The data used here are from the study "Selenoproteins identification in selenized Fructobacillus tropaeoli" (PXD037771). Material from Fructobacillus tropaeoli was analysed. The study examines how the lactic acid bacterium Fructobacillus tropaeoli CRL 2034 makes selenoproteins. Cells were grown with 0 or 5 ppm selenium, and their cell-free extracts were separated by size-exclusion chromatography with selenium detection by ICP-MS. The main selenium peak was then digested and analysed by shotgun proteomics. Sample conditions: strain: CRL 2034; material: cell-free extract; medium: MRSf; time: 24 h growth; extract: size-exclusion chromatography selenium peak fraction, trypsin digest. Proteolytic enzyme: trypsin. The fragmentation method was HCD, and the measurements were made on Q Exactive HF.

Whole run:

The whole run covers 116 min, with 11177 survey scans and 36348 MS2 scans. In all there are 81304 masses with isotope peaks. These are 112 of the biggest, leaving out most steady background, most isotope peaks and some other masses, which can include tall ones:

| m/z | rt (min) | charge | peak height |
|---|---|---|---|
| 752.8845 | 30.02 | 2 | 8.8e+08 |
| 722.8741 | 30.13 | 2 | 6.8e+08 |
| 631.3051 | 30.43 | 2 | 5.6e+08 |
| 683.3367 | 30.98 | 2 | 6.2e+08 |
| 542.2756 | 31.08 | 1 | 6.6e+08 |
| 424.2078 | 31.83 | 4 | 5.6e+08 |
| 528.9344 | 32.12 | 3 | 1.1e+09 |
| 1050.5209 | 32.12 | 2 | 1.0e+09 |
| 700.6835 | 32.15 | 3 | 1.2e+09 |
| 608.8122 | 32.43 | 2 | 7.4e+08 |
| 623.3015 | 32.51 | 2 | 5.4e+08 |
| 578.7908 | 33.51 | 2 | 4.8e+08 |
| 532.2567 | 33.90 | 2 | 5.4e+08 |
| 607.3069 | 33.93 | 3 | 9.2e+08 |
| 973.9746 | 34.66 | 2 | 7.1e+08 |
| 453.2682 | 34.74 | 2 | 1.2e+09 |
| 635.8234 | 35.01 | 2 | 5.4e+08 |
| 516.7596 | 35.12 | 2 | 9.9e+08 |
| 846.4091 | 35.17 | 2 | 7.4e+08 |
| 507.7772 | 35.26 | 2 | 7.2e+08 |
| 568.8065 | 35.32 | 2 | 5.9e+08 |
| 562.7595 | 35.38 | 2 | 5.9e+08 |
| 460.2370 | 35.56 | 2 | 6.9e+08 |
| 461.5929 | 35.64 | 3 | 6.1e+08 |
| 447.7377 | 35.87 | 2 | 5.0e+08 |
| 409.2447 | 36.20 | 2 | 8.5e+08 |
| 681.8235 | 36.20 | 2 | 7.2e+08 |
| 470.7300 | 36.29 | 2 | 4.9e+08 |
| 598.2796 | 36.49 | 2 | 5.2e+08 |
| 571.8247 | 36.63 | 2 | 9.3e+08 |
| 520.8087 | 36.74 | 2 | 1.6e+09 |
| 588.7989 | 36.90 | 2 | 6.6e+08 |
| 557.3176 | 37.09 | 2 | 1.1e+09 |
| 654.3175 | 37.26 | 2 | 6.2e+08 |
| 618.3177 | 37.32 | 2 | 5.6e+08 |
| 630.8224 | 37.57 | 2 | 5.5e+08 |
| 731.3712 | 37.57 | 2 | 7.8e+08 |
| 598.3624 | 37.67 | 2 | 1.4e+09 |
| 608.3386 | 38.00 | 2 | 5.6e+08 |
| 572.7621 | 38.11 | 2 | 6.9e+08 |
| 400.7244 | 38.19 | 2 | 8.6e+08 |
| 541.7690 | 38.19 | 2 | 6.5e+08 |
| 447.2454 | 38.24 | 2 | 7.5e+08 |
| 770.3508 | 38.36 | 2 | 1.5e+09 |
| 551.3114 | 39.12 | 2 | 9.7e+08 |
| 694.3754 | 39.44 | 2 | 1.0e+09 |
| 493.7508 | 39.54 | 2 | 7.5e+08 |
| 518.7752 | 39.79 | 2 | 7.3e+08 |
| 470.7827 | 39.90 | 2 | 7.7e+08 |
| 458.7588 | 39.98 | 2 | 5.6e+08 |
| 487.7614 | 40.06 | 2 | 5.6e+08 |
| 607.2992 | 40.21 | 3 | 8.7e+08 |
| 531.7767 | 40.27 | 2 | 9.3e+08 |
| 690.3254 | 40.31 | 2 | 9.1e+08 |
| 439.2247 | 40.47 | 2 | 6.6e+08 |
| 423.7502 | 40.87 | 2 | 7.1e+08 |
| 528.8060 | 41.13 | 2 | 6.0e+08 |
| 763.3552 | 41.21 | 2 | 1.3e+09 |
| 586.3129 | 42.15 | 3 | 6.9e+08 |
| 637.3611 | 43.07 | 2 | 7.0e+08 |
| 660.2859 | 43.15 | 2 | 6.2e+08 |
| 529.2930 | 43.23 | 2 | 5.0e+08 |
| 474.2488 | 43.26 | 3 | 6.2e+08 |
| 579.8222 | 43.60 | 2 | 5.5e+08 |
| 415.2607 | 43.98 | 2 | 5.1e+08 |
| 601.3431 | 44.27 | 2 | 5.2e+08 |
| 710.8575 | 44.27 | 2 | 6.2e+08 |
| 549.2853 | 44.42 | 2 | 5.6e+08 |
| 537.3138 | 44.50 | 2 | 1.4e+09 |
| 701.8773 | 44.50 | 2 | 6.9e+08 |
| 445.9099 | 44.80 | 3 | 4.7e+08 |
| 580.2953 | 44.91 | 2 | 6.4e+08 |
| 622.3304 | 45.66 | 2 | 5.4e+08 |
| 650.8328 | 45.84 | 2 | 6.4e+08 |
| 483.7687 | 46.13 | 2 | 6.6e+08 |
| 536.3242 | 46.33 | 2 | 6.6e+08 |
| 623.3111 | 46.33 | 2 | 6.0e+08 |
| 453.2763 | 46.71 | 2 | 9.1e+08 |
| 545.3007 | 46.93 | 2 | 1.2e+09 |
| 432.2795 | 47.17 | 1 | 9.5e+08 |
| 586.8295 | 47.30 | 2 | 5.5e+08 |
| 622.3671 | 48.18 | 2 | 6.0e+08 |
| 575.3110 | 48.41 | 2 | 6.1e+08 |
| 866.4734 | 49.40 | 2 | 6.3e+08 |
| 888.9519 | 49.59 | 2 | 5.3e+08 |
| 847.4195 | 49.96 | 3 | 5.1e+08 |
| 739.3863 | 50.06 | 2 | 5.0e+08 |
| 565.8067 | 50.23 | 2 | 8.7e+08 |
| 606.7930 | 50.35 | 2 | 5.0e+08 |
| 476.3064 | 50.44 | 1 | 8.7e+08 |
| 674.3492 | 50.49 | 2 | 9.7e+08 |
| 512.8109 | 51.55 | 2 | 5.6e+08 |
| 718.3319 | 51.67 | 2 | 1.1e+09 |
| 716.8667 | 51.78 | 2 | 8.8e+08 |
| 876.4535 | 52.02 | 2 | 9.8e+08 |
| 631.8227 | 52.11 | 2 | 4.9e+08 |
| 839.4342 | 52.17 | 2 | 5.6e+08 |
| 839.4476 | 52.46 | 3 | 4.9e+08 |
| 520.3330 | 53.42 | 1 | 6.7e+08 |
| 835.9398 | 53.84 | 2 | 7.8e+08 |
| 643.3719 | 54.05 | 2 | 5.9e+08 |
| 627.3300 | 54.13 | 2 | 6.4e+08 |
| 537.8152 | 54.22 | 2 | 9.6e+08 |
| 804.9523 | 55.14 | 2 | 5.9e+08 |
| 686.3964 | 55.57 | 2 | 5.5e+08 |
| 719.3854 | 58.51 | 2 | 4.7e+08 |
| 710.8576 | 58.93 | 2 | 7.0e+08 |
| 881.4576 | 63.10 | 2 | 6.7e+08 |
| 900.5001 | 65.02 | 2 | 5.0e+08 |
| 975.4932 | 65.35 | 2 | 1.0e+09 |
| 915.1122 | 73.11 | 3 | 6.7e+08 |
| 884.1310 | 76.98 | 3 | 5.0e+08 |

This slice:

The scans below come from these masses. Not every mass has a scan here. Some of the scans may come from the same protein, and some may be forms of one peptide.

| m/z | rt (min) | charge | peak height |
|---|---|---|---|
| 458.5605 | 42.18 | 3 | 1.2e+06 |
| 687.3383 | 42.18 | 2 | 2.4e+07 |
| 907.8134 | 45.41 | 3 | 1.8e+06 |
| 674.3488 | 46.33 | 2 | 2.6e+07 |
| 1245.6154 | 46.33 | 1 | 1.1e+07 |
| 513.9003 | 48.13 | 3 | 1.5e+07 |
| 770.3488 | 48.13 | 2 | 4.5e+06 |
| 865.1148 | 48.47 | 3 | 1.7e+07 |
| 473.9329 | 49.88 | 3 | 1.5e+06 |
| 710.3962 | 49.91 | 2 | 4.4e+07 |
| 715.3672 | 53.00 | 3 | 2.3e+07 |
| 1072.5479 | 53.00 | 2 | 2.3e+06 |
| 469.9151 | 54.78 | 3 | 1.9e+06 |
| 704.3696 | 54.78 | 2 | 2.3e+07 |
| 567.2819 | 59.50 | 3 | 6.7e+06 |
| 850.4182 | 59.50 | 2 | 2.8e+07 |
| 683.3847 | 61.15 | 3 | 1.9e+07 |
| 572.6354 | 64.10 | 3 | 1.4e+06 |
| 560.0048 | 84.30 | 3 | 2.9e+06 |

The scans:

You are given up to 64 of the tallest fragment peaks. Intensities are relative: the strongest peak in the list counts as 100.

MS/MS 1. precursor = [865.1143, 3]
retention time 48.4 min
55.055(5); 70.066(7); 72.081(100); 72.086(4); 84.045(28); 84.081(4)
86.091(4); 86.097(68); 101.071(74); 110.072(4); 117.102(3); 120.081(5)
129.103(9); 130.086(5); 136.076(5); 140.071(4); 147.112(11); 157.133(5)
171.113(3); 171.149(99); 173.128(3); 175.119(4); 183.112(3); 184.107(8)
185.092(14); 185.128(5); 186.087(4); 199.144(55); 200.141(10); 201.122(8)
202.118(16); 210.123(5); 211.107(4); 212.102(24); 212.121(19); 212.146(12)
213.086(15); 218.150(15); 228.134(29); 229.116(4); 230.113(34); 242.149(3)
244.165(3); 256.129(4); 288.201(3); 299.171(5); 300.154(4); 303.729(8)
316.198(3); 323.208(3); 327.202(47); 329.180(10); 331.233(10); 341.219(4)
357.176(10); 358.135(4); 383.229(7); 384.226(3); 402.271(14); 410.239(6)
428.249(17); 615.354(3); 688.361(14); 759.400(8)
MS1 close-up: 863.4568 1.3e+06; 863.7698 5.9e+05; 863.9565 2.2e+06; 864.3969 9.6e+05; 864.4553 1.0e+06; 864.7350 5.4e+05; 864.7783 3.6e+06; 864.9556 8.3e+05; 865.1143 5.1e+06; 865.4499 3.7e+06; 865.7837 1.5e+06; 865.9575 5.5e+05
Ions assigned: 147.112 [y(1) +K], 218.150 [y(2) +A], 331.233 [y(3) +L], 402.271 [y(4) +A], 688.361 [y(7) +GND], 759.400 [y(8) +A], 199.144 [b(2) +VV], 327.202 [b(3) +Q], 428.249 [b(4) +T], 129.103 [y(1)-H2O], 130.086 [y(1)-NH3], 200.141 [y(2)-H2O], 201.122 [y(2)-NH3], 410.239 [b(4)-H2O], 171.149 [a(2)], 157.133 [int LA-CO], 171.113 [int GL], 185.128 [int LA], 202.118 [int QT-CO], 212.102 [int QT-H2O], 228.134 [int VQ], 229.116 [int ID], 230.113 [int QT], 242.149 [int GLA], 256.129 [int TPG], 300.154 [int AID], 329.180 [int VQT], 357.176 [int DLAG], 358.135 [int AGND], 70.066 [P immonium], 72.081 [V immonium], 84.045 [E-H2O immonium], 84.081 [K-NH3 immonium], 86.097 [L/I immonium], 101.071 [Q immonium], 110.072 [H immonium]
Possible sequences:
1. VVQTPGSSEHQTGLAIDLAGNDALAK as its M+1 isotope [90%]
Source protein: LAS superfamily (LdcB) (R53137_KAKDMLNK_00925, A0ABN9YSX0)

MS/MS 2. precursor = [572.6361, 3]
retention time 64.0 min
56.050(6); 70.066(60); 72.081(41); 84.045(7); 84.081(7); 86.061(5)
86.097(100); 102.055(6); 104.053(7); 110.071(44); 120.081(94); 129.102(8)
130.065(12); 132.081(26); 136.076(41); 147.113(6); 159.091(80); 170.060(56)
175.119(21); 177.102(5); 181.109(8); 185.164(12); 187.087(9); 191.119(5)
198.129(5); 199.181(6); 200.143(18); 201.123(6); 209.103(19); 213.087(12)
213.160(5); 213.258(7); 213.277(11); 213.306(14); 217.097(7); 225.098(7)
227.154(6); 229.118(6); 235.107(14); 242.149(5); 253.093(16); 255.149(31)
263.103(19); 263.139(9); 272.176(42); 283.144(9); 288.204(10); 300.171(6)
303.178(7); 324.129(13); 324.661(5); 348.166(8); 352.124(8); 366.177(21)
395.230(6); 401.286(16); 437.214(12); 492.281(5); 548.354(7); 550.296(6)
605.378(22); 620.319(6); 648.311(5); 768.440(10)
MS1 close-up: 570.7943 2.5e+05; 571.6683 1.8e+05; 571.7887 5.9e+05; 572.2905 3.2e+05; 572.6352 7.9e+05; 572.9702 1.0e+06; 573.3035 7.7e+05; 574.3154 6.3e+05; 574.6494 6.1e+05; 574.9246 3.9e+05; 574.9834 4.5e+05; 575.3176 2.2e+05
Ions assigned: 175.119 [y(1) +R], 288.204 [y(2) +L], 401.286 [y(3) +I], 548.354 [y(4) +F], 605.378 [y(5) +G], 768.440 [y(6) +Y], 300.171 [b(2) +WL], 272.176 [a(2)], 181.109 [int HA-CO], 201.123 [int ID-CO], 209.103 [int HA], 213.087 [int PD], 225.098 [int DH-CO], 229.118 [int ID], 253.093 [int DH], 324.129 [int DHA], 366.177 [int IDH], 437.214 [int IDHA], 70.066 [P immonium], 86.097 [L/I immonium], 110.071 [H immonium], 120.081 [F immonium], 136.076 [Y immonium], 159.091 [W immonium]
Possible sequences:
1. WLIDHAPDYGFILR [99%]
Source protein: LAS superfamily (LdcB) (R53137_KAKDMLNK_00925, A0ABN9YSX0)

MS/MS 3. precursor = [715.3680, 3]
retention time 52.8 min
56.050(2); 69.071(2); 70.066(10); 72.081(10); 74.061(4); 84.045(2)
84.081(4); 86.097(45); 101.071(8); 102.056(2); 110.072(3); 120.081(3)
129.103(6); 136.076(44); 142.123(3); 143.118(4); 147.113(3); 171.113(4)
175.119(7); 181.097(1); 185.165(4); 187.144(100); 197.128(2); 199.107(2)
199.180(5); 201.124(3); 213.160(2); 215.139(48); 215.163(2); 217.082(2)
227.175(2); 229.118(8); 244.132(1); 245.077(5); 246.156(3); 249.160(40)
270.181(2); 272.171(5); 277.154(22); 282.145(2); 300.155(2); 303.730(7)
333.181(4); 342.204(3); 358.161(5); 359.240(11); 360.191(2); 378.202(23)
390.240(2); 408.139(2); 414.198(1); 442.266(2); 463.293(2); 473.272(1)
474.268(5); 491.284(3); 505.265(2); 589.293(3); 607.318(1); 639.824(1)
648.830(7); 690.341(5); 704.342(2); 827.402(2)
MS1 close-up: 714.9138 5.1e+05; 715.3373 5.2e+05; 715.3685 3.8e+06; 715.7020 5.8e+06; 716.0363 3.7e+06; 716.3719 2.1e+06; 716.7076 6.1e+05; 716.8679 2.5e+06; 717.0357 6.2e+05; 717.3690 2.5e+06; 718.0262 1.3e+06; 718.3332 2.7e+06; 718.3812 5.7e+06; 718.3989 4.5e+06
Ions assigned: 175.119 [y(1) +R], 246.156 [y(2) +A], 359.240 [y(3) +I], 474.268 [y(4) +D], 589.293 [y(5) +D], 690.341 [y(6) +T], 827.402 [y(7) +H], 648.830 [y(12)^2], 215.139 [b(2) +TI], 378.202 [b(3) +Y], 491.284 [b(4) +I], 639.824 [y(12)-H2O^2], 704.342 [y(13)-H2O^2], 197.128 [b(2)-H2O], 360.191 [b(3)-H2O], 473.272 [b(4)-H2O], 74.061 [a(1)], 187.144 [a(2)], 463.293 [a(4)], 143.118 [int GL-CO], 171.113 [int GL], 181.097 [int PT-H2O], 199.107 [int PT], 199.180 [int IL-CO], 201.124 [int LD-CO], 217.082 [int TD], 227.175 [int IL], 229.118 [int LD], 245.077 [int DE], 249.160 [int IY-CO], 277.154 [int IY], 282.145 [int PTT-H2O], 300.155 [int PTT], 342.204 [int ILD], 358.161 [int LDE], 390.240 [int IYI], 505.265 [int YILD], 607.318 [int PTTGLH], 70.066 [P immonium], 84.045 [E-H2O immonium], 86.097 [L/I immonium], 102.056 [E immonium], 110.072 [H immonium], 136.076 [Y immonium]
Possible sequences:
1. TIYILDEPTTGLHTDDIAR [99%]
Source protein: UvrABC system protein A (uvrA, A0ABN9YX64)

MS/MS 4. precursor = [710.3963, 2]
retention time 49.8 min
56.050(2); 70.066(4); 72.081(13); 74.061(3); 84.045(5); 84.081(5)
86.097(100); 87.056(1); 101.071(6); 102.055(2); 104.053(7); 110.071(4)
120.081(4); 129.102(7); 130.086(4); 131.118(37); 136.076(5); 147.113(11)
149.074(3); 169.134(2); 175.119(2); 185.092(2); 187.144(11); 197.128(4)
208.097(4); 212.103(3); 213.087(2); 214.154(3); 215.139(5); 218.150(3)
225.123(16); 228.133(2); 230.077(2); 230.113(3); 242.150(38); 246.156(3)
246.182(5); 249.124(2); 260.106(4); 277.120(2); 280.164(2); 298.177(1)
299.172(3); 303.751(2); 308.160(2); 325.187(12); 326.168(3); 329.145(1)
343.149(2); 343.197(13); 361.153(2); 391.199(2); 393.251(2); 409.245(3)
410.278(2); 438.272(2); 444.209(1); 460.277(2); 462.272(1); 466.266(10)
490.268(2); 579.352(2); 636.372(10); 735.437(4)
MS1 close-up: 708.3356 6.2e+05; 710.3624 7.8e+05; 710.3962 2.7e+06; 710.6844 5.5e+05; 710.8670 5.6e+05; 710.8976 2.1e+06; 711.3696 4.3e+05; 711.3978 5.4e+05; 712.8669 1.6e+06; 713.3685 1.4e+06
Ions assigned: 147.113 [y(1) +K], 246.182 [y(2) +V], 409.245 [y(3) +Y], 466.266 [y(4) +G], 579.352 [y(5) +L], 636.372 [y(6) +G], 735.437 [y(7) +V], 242.150 [b(2) +LQ], 343.197 [b(3) +T], 129.102 [y(1)-H2O], 130.086 [y(1)-NH3], 225.123 [b(2)-NH3], 325.187 [b(3)-H2O], 326.168 [b(3)-NH3], 438.272 [b(4)-H2O], 214.154 [a(2)], 187.144 [int TI-CO], 197.128 [int TI-H2O], 212.103 [int QT-H2O], 215.139 [int TI], 228.133 [int IN], 230.077 [int ND], 230.113 [int QT], 329.145 [int NDV], 391.199 [int GLGY], 444.209 [int TIND], 72.081 [V immonium], 74.061 [T immonium], 84.045 [Q-NH3 immonium], 84.081 [K-NH3 immonium], 86.097 [L/I immonium], 87.056 [N immonium], 101.071 [Q immonium], 136.076 [Y immonium]
Possible sequences:
1. LQTINDVGLGYVK [99%]
Source protein: UvrABC system protein A (uvrA, A0ABN9YX64)

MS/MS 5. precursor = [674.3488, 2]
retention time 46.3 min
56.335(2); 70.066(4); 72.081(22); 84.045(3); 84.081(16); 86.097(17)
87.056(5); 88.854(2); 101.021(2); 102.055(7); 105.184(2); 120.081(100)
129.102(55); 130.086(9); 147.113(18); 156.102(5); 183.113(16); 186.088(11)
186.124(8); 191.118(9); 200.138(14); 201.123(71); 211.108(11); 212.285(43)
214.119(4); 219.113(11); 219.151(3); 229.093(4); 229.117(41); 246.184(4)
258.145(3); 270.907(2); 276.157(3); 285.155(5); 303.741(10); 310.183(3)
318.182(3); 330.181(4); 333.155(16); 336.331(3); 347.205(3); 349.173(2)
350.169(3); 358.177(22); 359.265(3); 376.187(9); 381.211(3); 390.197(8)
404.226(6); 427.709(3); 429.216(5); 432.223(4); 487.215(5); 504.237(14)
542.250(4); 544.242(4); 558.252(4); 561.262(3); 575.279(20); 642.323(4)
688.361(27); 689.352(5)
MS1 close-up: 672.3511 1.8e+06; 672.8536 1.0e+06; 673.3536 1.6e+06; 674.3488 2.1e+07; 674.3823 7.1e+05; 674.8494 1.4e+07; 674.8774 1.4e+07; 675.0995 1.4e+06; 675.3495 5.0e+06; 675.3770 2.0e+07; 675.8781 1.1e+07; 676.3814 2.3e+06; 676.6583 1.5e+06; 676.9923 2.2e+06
Ions assigned: 147.113 [y(1) +K], 276.157 [y(2) +E], 390.197 [y(3) +N], 504.237 [y(4) +N], 575.279 [y(5) +A], 688.361 [y(6) +L], 229.117 [b(2) +EV], 376.187 [b(3) +F], 561.262 [b(5) +AN], 129.102 [y(1)-H2O], 130.086 [y(1)-NH3], 258.145 [y(2)-H2O], 487.215 [y(4)-NH3], 558.252 [y(5)-NH3], 211.108 [b(2)-H2O], 358.177 [b(3)-H2O], 429.216 [b(4)-H2O], 544.242 [b(5)-NH3], 642.323 [b(6)-H2O], 102.055 [a(1)], 201.123 [a(2)], 186.088 [int AN], 186.124 [int NV-CO], 191.118 [int FA-CO], 214.119 [int NV], 219.113 [int FA], 229.093 [int NN], 285.155 [int ANV], 318.182 [int VFA], 333.155 [int FAN], 432.223 [int VFAN], 72.081 [V immonium], 84.045 [E-H2O immonium], 84.081 [K-NH3 immonium], 86.097 [L/I immonium], 87.056 [N immonium], 120.081 [F immonium]
Possible sequences:
1. EVFANVLANNEK [99%]
Source protein: LAS superfamily (LdcB) (R53137_KAKDMLNK_00925, A0ABN9YSX0)

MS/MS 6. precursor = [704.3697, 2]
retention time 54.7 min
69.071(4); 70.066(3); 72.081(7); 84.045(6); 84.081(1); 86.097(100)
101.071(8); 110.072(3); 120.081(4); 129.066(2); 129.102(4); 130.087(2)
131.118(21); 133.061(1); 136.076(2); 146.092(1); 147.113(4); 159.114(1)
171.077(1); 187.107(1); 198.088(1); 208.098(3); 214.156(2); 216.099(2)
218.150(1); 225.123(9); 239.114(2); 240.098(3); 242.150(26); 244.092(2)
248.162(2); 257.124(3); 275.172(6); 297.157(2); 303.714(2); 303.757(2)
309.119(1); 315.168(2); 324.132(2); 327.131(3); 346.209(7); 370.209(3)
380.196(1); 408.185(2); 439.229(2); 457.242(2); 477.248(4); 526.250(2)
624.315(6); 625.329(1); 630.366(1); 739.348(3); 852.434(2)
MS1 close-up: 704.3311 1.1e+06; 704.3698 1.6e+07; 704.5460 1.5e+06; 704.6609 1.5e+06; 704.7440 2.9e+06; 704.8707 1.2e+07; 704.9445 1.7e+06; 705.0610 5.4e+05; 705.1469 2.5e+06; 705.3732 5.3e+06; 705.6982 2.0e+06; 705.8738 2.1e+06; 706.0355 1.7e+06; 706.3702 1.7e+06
Ions assigned: 147.113 [y(1) +K], 218.150 [y(2) +A], 275.172 [y(3) +G], 346.209 [y(4) +A], 477.248 [y(5) +M], 624.315 [y(6) +F], 739.348 [y(7) +D], 852.434 [y(8) +I], 242.150 [b(2) +IQ], 370.209 [b(3) +Q], 457.242 [b(4) +S], 129.102 [y(1)-H2O], 130.087 [y(1)-NH3], 225.123 [b(2)-NH3], 439.229 [b(4)-H2O], 214.156 [a(2)], 129.066 [int AG], 159.114 [int SV-CO], 187.107 [int SV], 198.088 [int QS-H2O], 216.099 [int QS], 257.124 [int QQ], 297.157 [int QSV-H2O], 315.168 [int QSV], 72.081 [V immonium], 84.045 [Q-NH3 immonium], 84.081 [K-NH3 immonium], 86.097 [L/I immonium], 101.071 [Q immonium], 120.081 [F immonium]
Possible sequences:
1. IQQSVIDFMAGAK [99%]
Source protein: LAS superfamily (LdcB) (R53137_KAKDMLNK_00925, A0ABN9YSX0)

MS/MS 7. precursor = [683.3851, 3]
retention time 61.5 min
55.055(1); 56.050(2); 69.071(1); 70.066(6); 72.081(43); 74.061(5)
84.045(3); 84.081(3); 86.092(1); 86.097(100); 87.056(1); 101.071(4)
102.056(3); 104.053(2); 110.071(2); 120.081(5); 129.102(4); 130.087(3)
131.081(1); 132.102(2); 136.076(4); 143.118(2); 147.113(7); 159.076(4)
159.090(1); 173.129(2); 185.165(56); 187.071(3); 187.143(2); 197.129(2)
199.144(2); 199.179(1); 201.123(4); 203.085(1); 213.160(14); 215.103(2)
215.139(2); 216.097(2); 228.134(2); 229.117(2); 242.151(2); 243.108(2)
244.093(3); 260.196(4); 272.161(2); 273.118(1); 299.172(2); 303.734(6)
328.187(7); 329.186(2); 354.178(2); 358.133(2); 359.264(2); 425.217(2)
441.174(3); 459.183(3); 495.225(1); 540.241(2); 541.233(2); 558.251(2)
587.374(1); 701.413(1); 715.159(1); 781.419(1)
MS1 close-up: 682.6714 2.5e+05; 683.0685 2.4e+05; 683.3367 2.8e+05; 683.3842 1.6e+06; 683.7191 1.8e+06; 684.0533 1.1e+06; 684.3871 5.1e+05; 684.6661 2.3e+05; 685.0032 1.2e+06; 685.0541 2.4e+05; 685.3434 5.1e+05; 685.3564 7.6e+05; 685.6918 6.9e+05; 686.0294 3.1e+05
Ions assigned: 147.113 [y(1) +K], 74.061 [y(1)^2], 260.196 [y(2) +I], 359.264 [y(3) +V], 587.374 [y(5) +LD], 701.413 [y(6) +N], 213.160 [b(2) +LV], 328.187 [b(3) +D], 129.102 [y(1)-H2O], 130.087 [y(1)-NH3], 185.165 [a(2)], 159.076 [int DA-CO], 173.129 [int TV-CO], 187.071 [int DA], 199.144 [int VV], 201.123 [int TV], 215.103 [int VD], 216.097 [int NT], 228.134 [int NL], 229.117 [int LD], 243.108 [int AGN], 244.093 [int DAG], 273.118 [int GNT], 358.133 [int DAGN], 72.081 [V immonium], 84.045 [E-H2O immonium], 84.081 [K-NH3 immonium], 86.097 [L/I immonium], 87.056 [N immonium], 102.056 [E immonium], 110.071 [H immonium]
Possible sequences:
1. LVDAGNTVVVIEHNLDVIK [90%]
Source protein: UvrABC system protein A (uvrA, A0ABN9YX64)

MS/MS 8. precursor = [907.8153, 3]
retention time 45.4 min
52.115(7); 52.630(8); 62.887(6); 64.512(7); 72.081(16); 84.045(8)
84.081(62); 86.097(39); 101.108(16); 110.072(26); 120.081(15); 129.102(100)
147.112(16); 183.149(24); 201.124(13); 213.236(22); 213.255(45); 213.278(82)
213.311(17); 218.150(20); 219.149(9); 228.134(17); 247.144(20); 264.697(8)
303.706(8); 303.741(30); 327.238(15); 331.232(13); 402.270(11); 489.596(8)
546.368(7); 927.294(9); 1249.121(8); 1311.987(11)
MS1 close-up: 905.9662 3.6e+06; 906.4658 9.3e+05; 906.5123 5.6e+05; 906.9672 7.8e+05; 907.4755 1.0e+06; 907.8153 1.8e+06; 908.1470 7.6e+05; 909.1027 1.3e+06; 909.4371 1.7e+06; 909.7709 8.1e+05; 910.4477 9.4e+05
Ions assigned: 147.112 [y(1) +K], 218.150 [y(2) +A], 331.232 [y(3) +L], 402.270 [y(4) +A], 327.238 [b(3) +KVV], 129.102 [y(1)-H2O], 201.124 [y(2)-NH3], 219.149 [b(4)-H2O^2], 101.108 [a(1)], 72.081 [V immonium], 84.045 [E-H2O immonium], 84.081 [K-NH3 immonium], 86.097 [L/I immonium], 110.072 [H immonium]
Possible sequences:
1. KVVQTPGSSEHQTGLAIDLAGNDALAK as its M+1 isotope [60%]
Source protein: LAS superfamily (LdcB) (R53137_KAKDMLNK_00925, A0ABN9YSX0), if the peptide is right

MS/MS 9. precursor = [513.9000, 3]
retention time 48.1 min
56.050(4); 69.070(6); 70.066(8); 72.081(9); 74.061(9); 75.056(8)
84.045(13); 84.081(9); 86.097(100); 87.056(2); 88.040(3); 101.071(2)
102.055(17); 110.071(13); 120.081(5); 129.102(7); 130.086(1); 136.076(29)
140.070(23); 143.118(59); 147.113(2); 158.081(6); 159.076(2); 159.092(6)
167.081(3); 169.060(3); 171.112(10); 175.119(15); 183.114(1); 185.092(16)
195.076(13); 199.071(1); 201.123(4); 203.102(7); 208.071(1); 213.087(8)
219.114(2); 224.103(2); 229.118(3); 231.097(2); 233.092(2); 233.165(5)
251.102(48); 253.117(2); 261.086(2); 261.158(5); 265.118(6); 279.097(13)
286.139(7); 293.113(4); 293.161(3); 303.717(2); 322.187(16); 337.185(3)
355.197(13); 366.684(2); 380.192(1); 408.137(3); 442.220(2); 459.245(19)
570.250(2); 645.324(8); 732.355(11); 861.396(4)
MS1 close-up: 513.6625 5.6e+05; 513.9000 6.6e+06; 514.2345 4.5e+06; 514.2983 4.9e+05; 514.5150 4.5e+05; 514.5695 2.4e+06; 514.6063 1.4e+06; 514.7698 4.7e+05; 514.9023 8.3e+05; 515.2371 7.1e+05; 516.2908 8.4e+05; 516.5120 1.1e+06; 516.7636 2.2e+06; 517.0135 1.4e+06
Ions assigned: 175.119 [y(1) +R], 322.187 [y(2) +F], 459.245 [y(3) +H], 645.324 [y(4) +W], 732.355 [y(5) +S], 366.684 [y(5)^2], 861.396 [y(6) +E], 570.250 [y(8)^2 +DY], 231.097 [b(2) +ET], 442.220 [y(3)-NH3], 213.087 [b(2)-H2O], 102.055 [a(1)], 203.102 [a(2)], 143.118 [int GI-CO], 159.076 [int TG], 171.112 [int GI], 201.123 [int ID-CO], 229.118 [int ID], 251.102 [int DY-CO], 265.118 [int YE-CO], 279.097 [int DY], 286.139 [int GID], 293.113 [int YE], 408.137 [int DYE], 74.061 [T immonium], 84.045 [E-H2O immonium], 86.097 [L/I immonium], 88.040 [D immonium], 110.071 [H immonium], 120.081 [F immonium], 136.076 [Y immonium], 159.092 [W immonium]
Possible sequences:
1. ETGIDYESWHFR [99%]
Source protein: LAS superfamily (LdcB) (R53137_KAKDMLNK_00925, A0ABN9YSX0)

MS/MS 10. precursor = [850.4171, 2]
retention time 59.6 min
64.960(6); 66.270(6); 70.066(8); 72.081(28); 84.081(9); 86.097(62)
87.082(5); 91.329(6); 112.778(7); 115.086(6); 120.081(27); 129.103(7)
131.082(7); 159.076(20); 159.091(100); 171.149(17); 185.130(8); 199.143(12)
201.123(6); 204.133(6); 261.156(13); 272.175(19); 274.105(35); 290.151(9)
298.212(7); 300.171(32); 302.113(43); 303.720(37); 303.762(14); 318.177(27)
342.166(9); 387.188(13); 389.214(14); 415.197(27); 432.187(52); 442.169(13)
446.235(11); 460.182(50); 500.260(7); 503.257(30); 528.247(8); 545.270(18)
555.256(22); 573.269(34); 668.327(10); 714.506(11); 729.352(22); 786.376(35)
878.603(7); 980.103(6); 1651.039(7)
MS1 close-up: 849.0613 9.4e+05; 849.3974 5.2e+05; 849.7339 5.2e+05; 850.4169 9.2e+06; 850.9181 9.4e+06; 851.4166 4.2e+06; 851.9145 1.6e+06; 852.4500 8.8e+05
Ions assigned: 204.133 [y(2) +GK], 261.156 [y(3) +G], 318.177 [y(4) +G], 389.214 [y(5) +A], 446.235 [y(6) +G], 503.257 [y(7) +G], 729.352 [y(9) +PE], 786.376 [y(10) +G], 159.076 [b(2) +SA], 274.105 [b(3) +D], 460.182 [b(4) +W], 573.269 [b(5) +L], 129.103 [y(1)-H2O], 442.169 [b(4)-H2O], 555.256 [b(5)-H2O], 131.082 [a(2)], 432.187 [a(4)], 545.270 [a(5)], 272.175 [int WL-CO], 300.171 [int WL], 302.113 [int DW], 415.197 [int DWL], 70.066 [P immonium], 84.081 [K-NH3 immonium], 86.097 [L/I immonium], 159.091 [W immonium]
Possible sequences:
1. SADWLIDLGPEGGAGGGK [99%]
Source protein: UvrABC system protein A (uvrA, A0ABN9YX64)

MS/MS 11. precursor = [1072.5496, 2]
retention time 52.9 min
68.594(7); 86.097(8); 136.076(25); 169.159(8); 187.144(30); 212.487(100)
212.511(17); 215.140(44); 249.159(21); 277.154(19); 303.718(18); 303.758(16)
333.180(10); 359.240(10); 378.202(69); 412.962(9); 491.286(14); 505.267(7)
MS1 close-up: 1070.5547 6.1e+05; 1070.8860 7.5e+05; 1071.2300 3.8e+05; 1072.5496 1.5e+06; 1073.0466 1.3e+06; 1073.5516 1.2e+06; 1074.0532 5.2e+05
The same neutral mass as scan 3, at another charge and at about the same time. Shared peaks include that scan's b(2), b(3), b(4) and y(3).
Ions assigned: 359.240 [y(3) +IAR], 215.140 [b(2) +TI], 378.202 [b(3) +Y], 491.286 [b(4) +I], 187.144 [a(2)], 249.159 [int IY-CO], 277.154 [int IY], 505.267 [int YILD], 86.097 [L/I immonium], 136.076 [Y immonium]
Possible sequences:
1. TIYILDEPTTGLHTDDIAR [60%]
Source protein: UvrABC system protein A (uvrA, A0ABN9YX64), if the peptide is right

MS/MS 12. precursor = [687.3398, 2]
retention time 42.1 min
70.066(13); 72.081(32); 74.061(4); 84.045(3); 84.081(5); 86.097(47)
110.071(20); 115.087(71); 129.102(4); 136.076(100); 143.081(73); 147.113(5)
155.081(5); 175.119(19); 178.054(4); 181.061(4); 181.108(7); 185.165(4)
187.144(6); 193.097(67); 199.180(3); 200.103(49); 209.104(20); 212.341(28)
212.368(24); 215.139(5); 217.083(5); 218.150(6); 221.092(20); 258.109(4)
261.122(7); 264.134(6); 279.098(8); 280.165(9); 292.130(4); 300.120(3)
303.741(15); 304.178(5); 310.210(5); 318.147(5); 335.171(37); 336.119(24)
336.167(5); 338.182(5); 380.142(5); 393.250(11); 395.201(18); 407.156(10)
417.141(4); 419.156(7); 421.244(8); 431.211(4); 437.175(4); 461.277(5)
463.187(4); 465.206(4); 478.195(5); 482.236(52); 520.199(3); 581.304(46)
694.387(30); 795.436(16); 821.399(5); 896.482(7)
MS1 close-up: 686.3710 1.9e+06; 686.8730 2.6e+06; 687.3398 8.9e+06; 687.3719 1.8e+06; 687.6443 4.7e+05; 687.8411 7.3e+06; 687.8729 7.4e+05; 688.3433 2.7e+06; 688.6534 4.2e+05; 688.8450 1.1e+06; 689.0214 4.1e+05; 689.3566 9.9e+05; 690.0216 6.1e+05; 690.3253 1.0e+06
Ions assigned: 175.119 [y(1) +R], 338.182 [y(2) +Y], 395.201 [y(3) +G], 482.236 [y(4) +S], 581.304 [y(5) +V], 694.387 [y(6) +L], 795.436 [y(7) +T], 896.482 [y(8) +T], 143.081 [b(2) +AA], 200.103 [b(3) +G], 478.195 [b(5) +YD], 465.206 [y(4)-NH3], 115.087 [a(2)], 187.144 [int TL-CO], 193.097 [int GY-CO], 215.139 [int TL], 217.083 [int DT], 221.092 [int GY], 279.098 [int YD], 292.130 [int AGY], 336.119 [int GYD], 380.142 [int YDT], 407.156 [int AGYD], 431.211 [int DTTL], 72.081 [V immonium], 74.061 [T immonium], 86.097 [L/I immonium], 136.076 [Y immonium]
Possible sequences:
1. AAGYDTTLVSGYR [99%]
Source protein: LAS superfamily (LdcB) (R53137_KAKDMLNK_00925, A0ABN9YSX0)

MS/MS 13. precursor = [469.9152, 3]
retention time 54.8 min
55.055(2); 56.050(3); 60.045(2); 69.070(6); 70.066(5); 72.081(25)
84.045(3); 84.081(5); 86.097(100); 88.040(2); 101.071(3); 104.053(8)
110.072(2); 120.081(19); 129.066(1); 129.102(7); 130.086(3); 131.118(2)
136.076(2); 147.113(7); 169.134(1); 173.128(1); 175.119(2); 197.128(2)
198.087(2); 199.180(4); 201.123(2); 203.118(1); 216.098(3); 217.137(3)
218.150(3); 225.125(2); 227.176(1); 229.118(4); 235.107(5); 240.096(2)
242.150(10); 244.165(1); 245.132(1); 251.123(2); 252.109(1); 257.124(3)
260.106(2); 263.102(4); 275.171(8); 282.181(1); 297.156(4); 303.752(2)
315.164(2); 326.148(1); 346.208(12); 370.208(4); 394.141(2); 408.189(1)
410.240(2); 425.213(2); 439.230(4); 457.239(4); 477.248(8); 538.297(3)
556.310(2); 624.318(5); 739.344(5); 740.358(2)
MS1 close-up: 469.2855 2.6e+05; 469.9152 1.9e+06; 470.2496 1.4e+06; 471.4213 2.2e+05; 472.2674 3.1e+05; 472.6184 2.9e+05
Same neutral mass as scan 6, in a different charge state and at about the same time. Shared peaks include that scan's b(4), y(1), y(2), y(3), y(4), y(5), y(6) and y(7).
Ions assigned: 147.113 [y(1) +K], 218.150 [y(2) +A], 275.171 [y(3) +G], 346.208 [y(4) +A], 477.248 [y(5) +M], 624.318 [y(6) +F], 739.344 [y(7) +D], 242.150 [b(2) +IQ], 370.208 [b(3) +Q], 457.239 [b(4) +S], 556.310 [b(5) +V], 129.102 [y(1)-H2O], 130.086 [y(1)-NH3], 201.123 [y(2)-NH3], 225.125 [b(2)-NH3], 439.230 [b(4)-H2O], 538.297 [b(5)-H2O], 129.066 [int AG], 198.087 [int QS-H2O], 216.098 [int QS], 229.118 [int ID], 235.107 [int DF-CO], 257.124 [int QQ], 260.106 [int MAG], 263.102 [int DF], 297.156 [int QSV-H2O], 315.164 [int QSV], 394.141 [int DFM], 60.045 [S immonium], 72.081 [V immonium], 84.045 [Q-NH3 immonium], 84.081 [K-NH3 immonium], 86.097 [L/I immonium], 88.040 [D immonium], 101.071 [Q immonium], 104.053 [M immonium], 120.081 [F immonium]
Possible sequences:
1. IQQSVIDFMAGAK [99%]
Source protein: LAS superfamily (LdcB) (R53137_KAKDMLNK_00925, A0ABN9YSX0)

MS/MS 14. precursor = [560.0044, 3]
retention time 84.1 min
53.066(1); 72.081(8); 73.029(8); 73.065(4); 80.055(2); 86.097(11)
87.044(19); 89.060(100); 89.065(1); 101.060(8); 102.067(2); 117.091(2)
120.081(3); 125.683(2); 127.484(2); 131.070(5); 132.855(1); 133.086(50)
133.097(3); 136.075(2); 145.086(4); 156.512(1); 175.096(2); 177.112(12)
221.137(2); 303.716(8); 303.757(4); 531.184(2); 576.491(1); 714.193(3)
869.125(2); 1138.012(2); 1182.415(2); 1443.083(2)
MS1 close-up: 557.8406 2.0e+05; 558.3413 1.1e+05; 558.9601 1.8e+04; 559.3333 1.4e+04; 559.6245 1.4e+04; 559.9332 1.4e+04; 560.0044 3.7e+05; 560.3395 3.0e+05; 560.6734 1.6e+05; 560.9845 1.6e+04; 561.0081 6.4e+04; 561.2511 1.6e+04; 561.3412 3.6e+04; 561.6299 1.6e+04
Ions assigned: none made
Possible sequences: no peptide assigned

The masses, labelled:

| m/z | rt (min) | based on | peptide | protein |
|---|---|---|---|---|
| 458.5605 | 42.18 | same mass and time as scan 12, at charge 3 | AAGYDTTLVSGYR | LAS superfamily (LdcB) (A0ABN9YSX0) |
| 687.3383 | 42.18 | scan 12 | AAGYDTTLVSGYR | LAS superfamily (LdcB) (A0ABN9YSX0) |
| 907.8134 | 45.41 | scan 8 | KVVQTPGSSEHQTGLAIDLAGNDALAK as its M+1 isotope (uncertain) | LAS superfamily (LdcB) (A0ABN9YSX0), if the peptide is right |
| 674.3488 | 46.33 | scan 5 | EVFANVLANNEK | LAS superfamily (LdcB) (A0ABN9YSX0) |
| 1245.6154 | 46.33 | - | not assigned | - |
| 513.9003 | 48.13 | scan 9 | ETGIDYESWHFR | LAS superfamily (LdcB) (A0ABN9YSX0) |
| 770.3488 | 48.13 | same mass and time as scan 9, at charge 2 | ETGIDYESWHFR | LAS superfamily (LdcB) (A0ABN9YSX0) |
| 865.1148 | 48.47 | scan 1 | VVQTPGSSEHQTGLAIDLAGNDALAK as its M+1 isotope | LAS superfamily (LdcB) (A0ABN9YSX0) |
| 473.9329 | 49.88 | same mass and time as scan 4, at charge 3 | LQTINDVGLGYVK | uvrA |
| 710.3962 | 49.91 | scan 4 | LQTINDVGLGYVK | uvrA |
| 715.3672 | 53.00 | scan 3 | TIYILDEPTTGLHTDDIAR | uvrA |
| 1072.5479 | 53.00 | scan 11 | TIYILDEPTTGLHTDDIAR (uncertain) | uvrA, if the peptide is right |
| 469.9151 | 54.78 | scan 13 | IQQSVIDFMAGAK | LAS superfamily (LdcB) (A0ABN9YSX0) |
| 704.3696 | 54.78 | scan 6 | IQQSVIDFMAGAK | LAS superfamily (LdcB) (A0ABN9YSX0) |
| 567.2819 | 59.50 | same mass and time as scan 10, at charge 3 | SADWLIDLGPEGGAGGGK | uvrA |
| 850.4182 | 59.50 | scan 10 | SADWLIDLGPEGGAGGGK | uvrA |
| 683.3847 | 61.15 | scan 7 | LVDAGNTVVVIEHNLDVIK | uvrA |
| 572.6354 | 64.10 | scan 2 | WLIDHAPDYGFILR | LAS superfamily (LdcB) (A0ABN9YSX0) |
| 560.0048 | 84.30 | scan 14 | not assigned | - |

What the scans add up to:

- Scans 1, 2, 5, 6, 9, 12 and 13: 6 peptides of LAS superfamily (LdcB) (R53137_KAKDMLNK_00925, A0ABN9YSX0). These scans cover residues 90-115, 122-133, 148-173, 189-202 and 212-223 of its 253 residues. Scan 8 may belong here too.
- Scans 3, 4, 7 and 10: 4 peptides of UvrABC system protein A (uvrA, A0ABN9YX64). These scans cover residues 816-828, 858-876 and 884-920 of its 962 residues. Scan 11 may belong here too.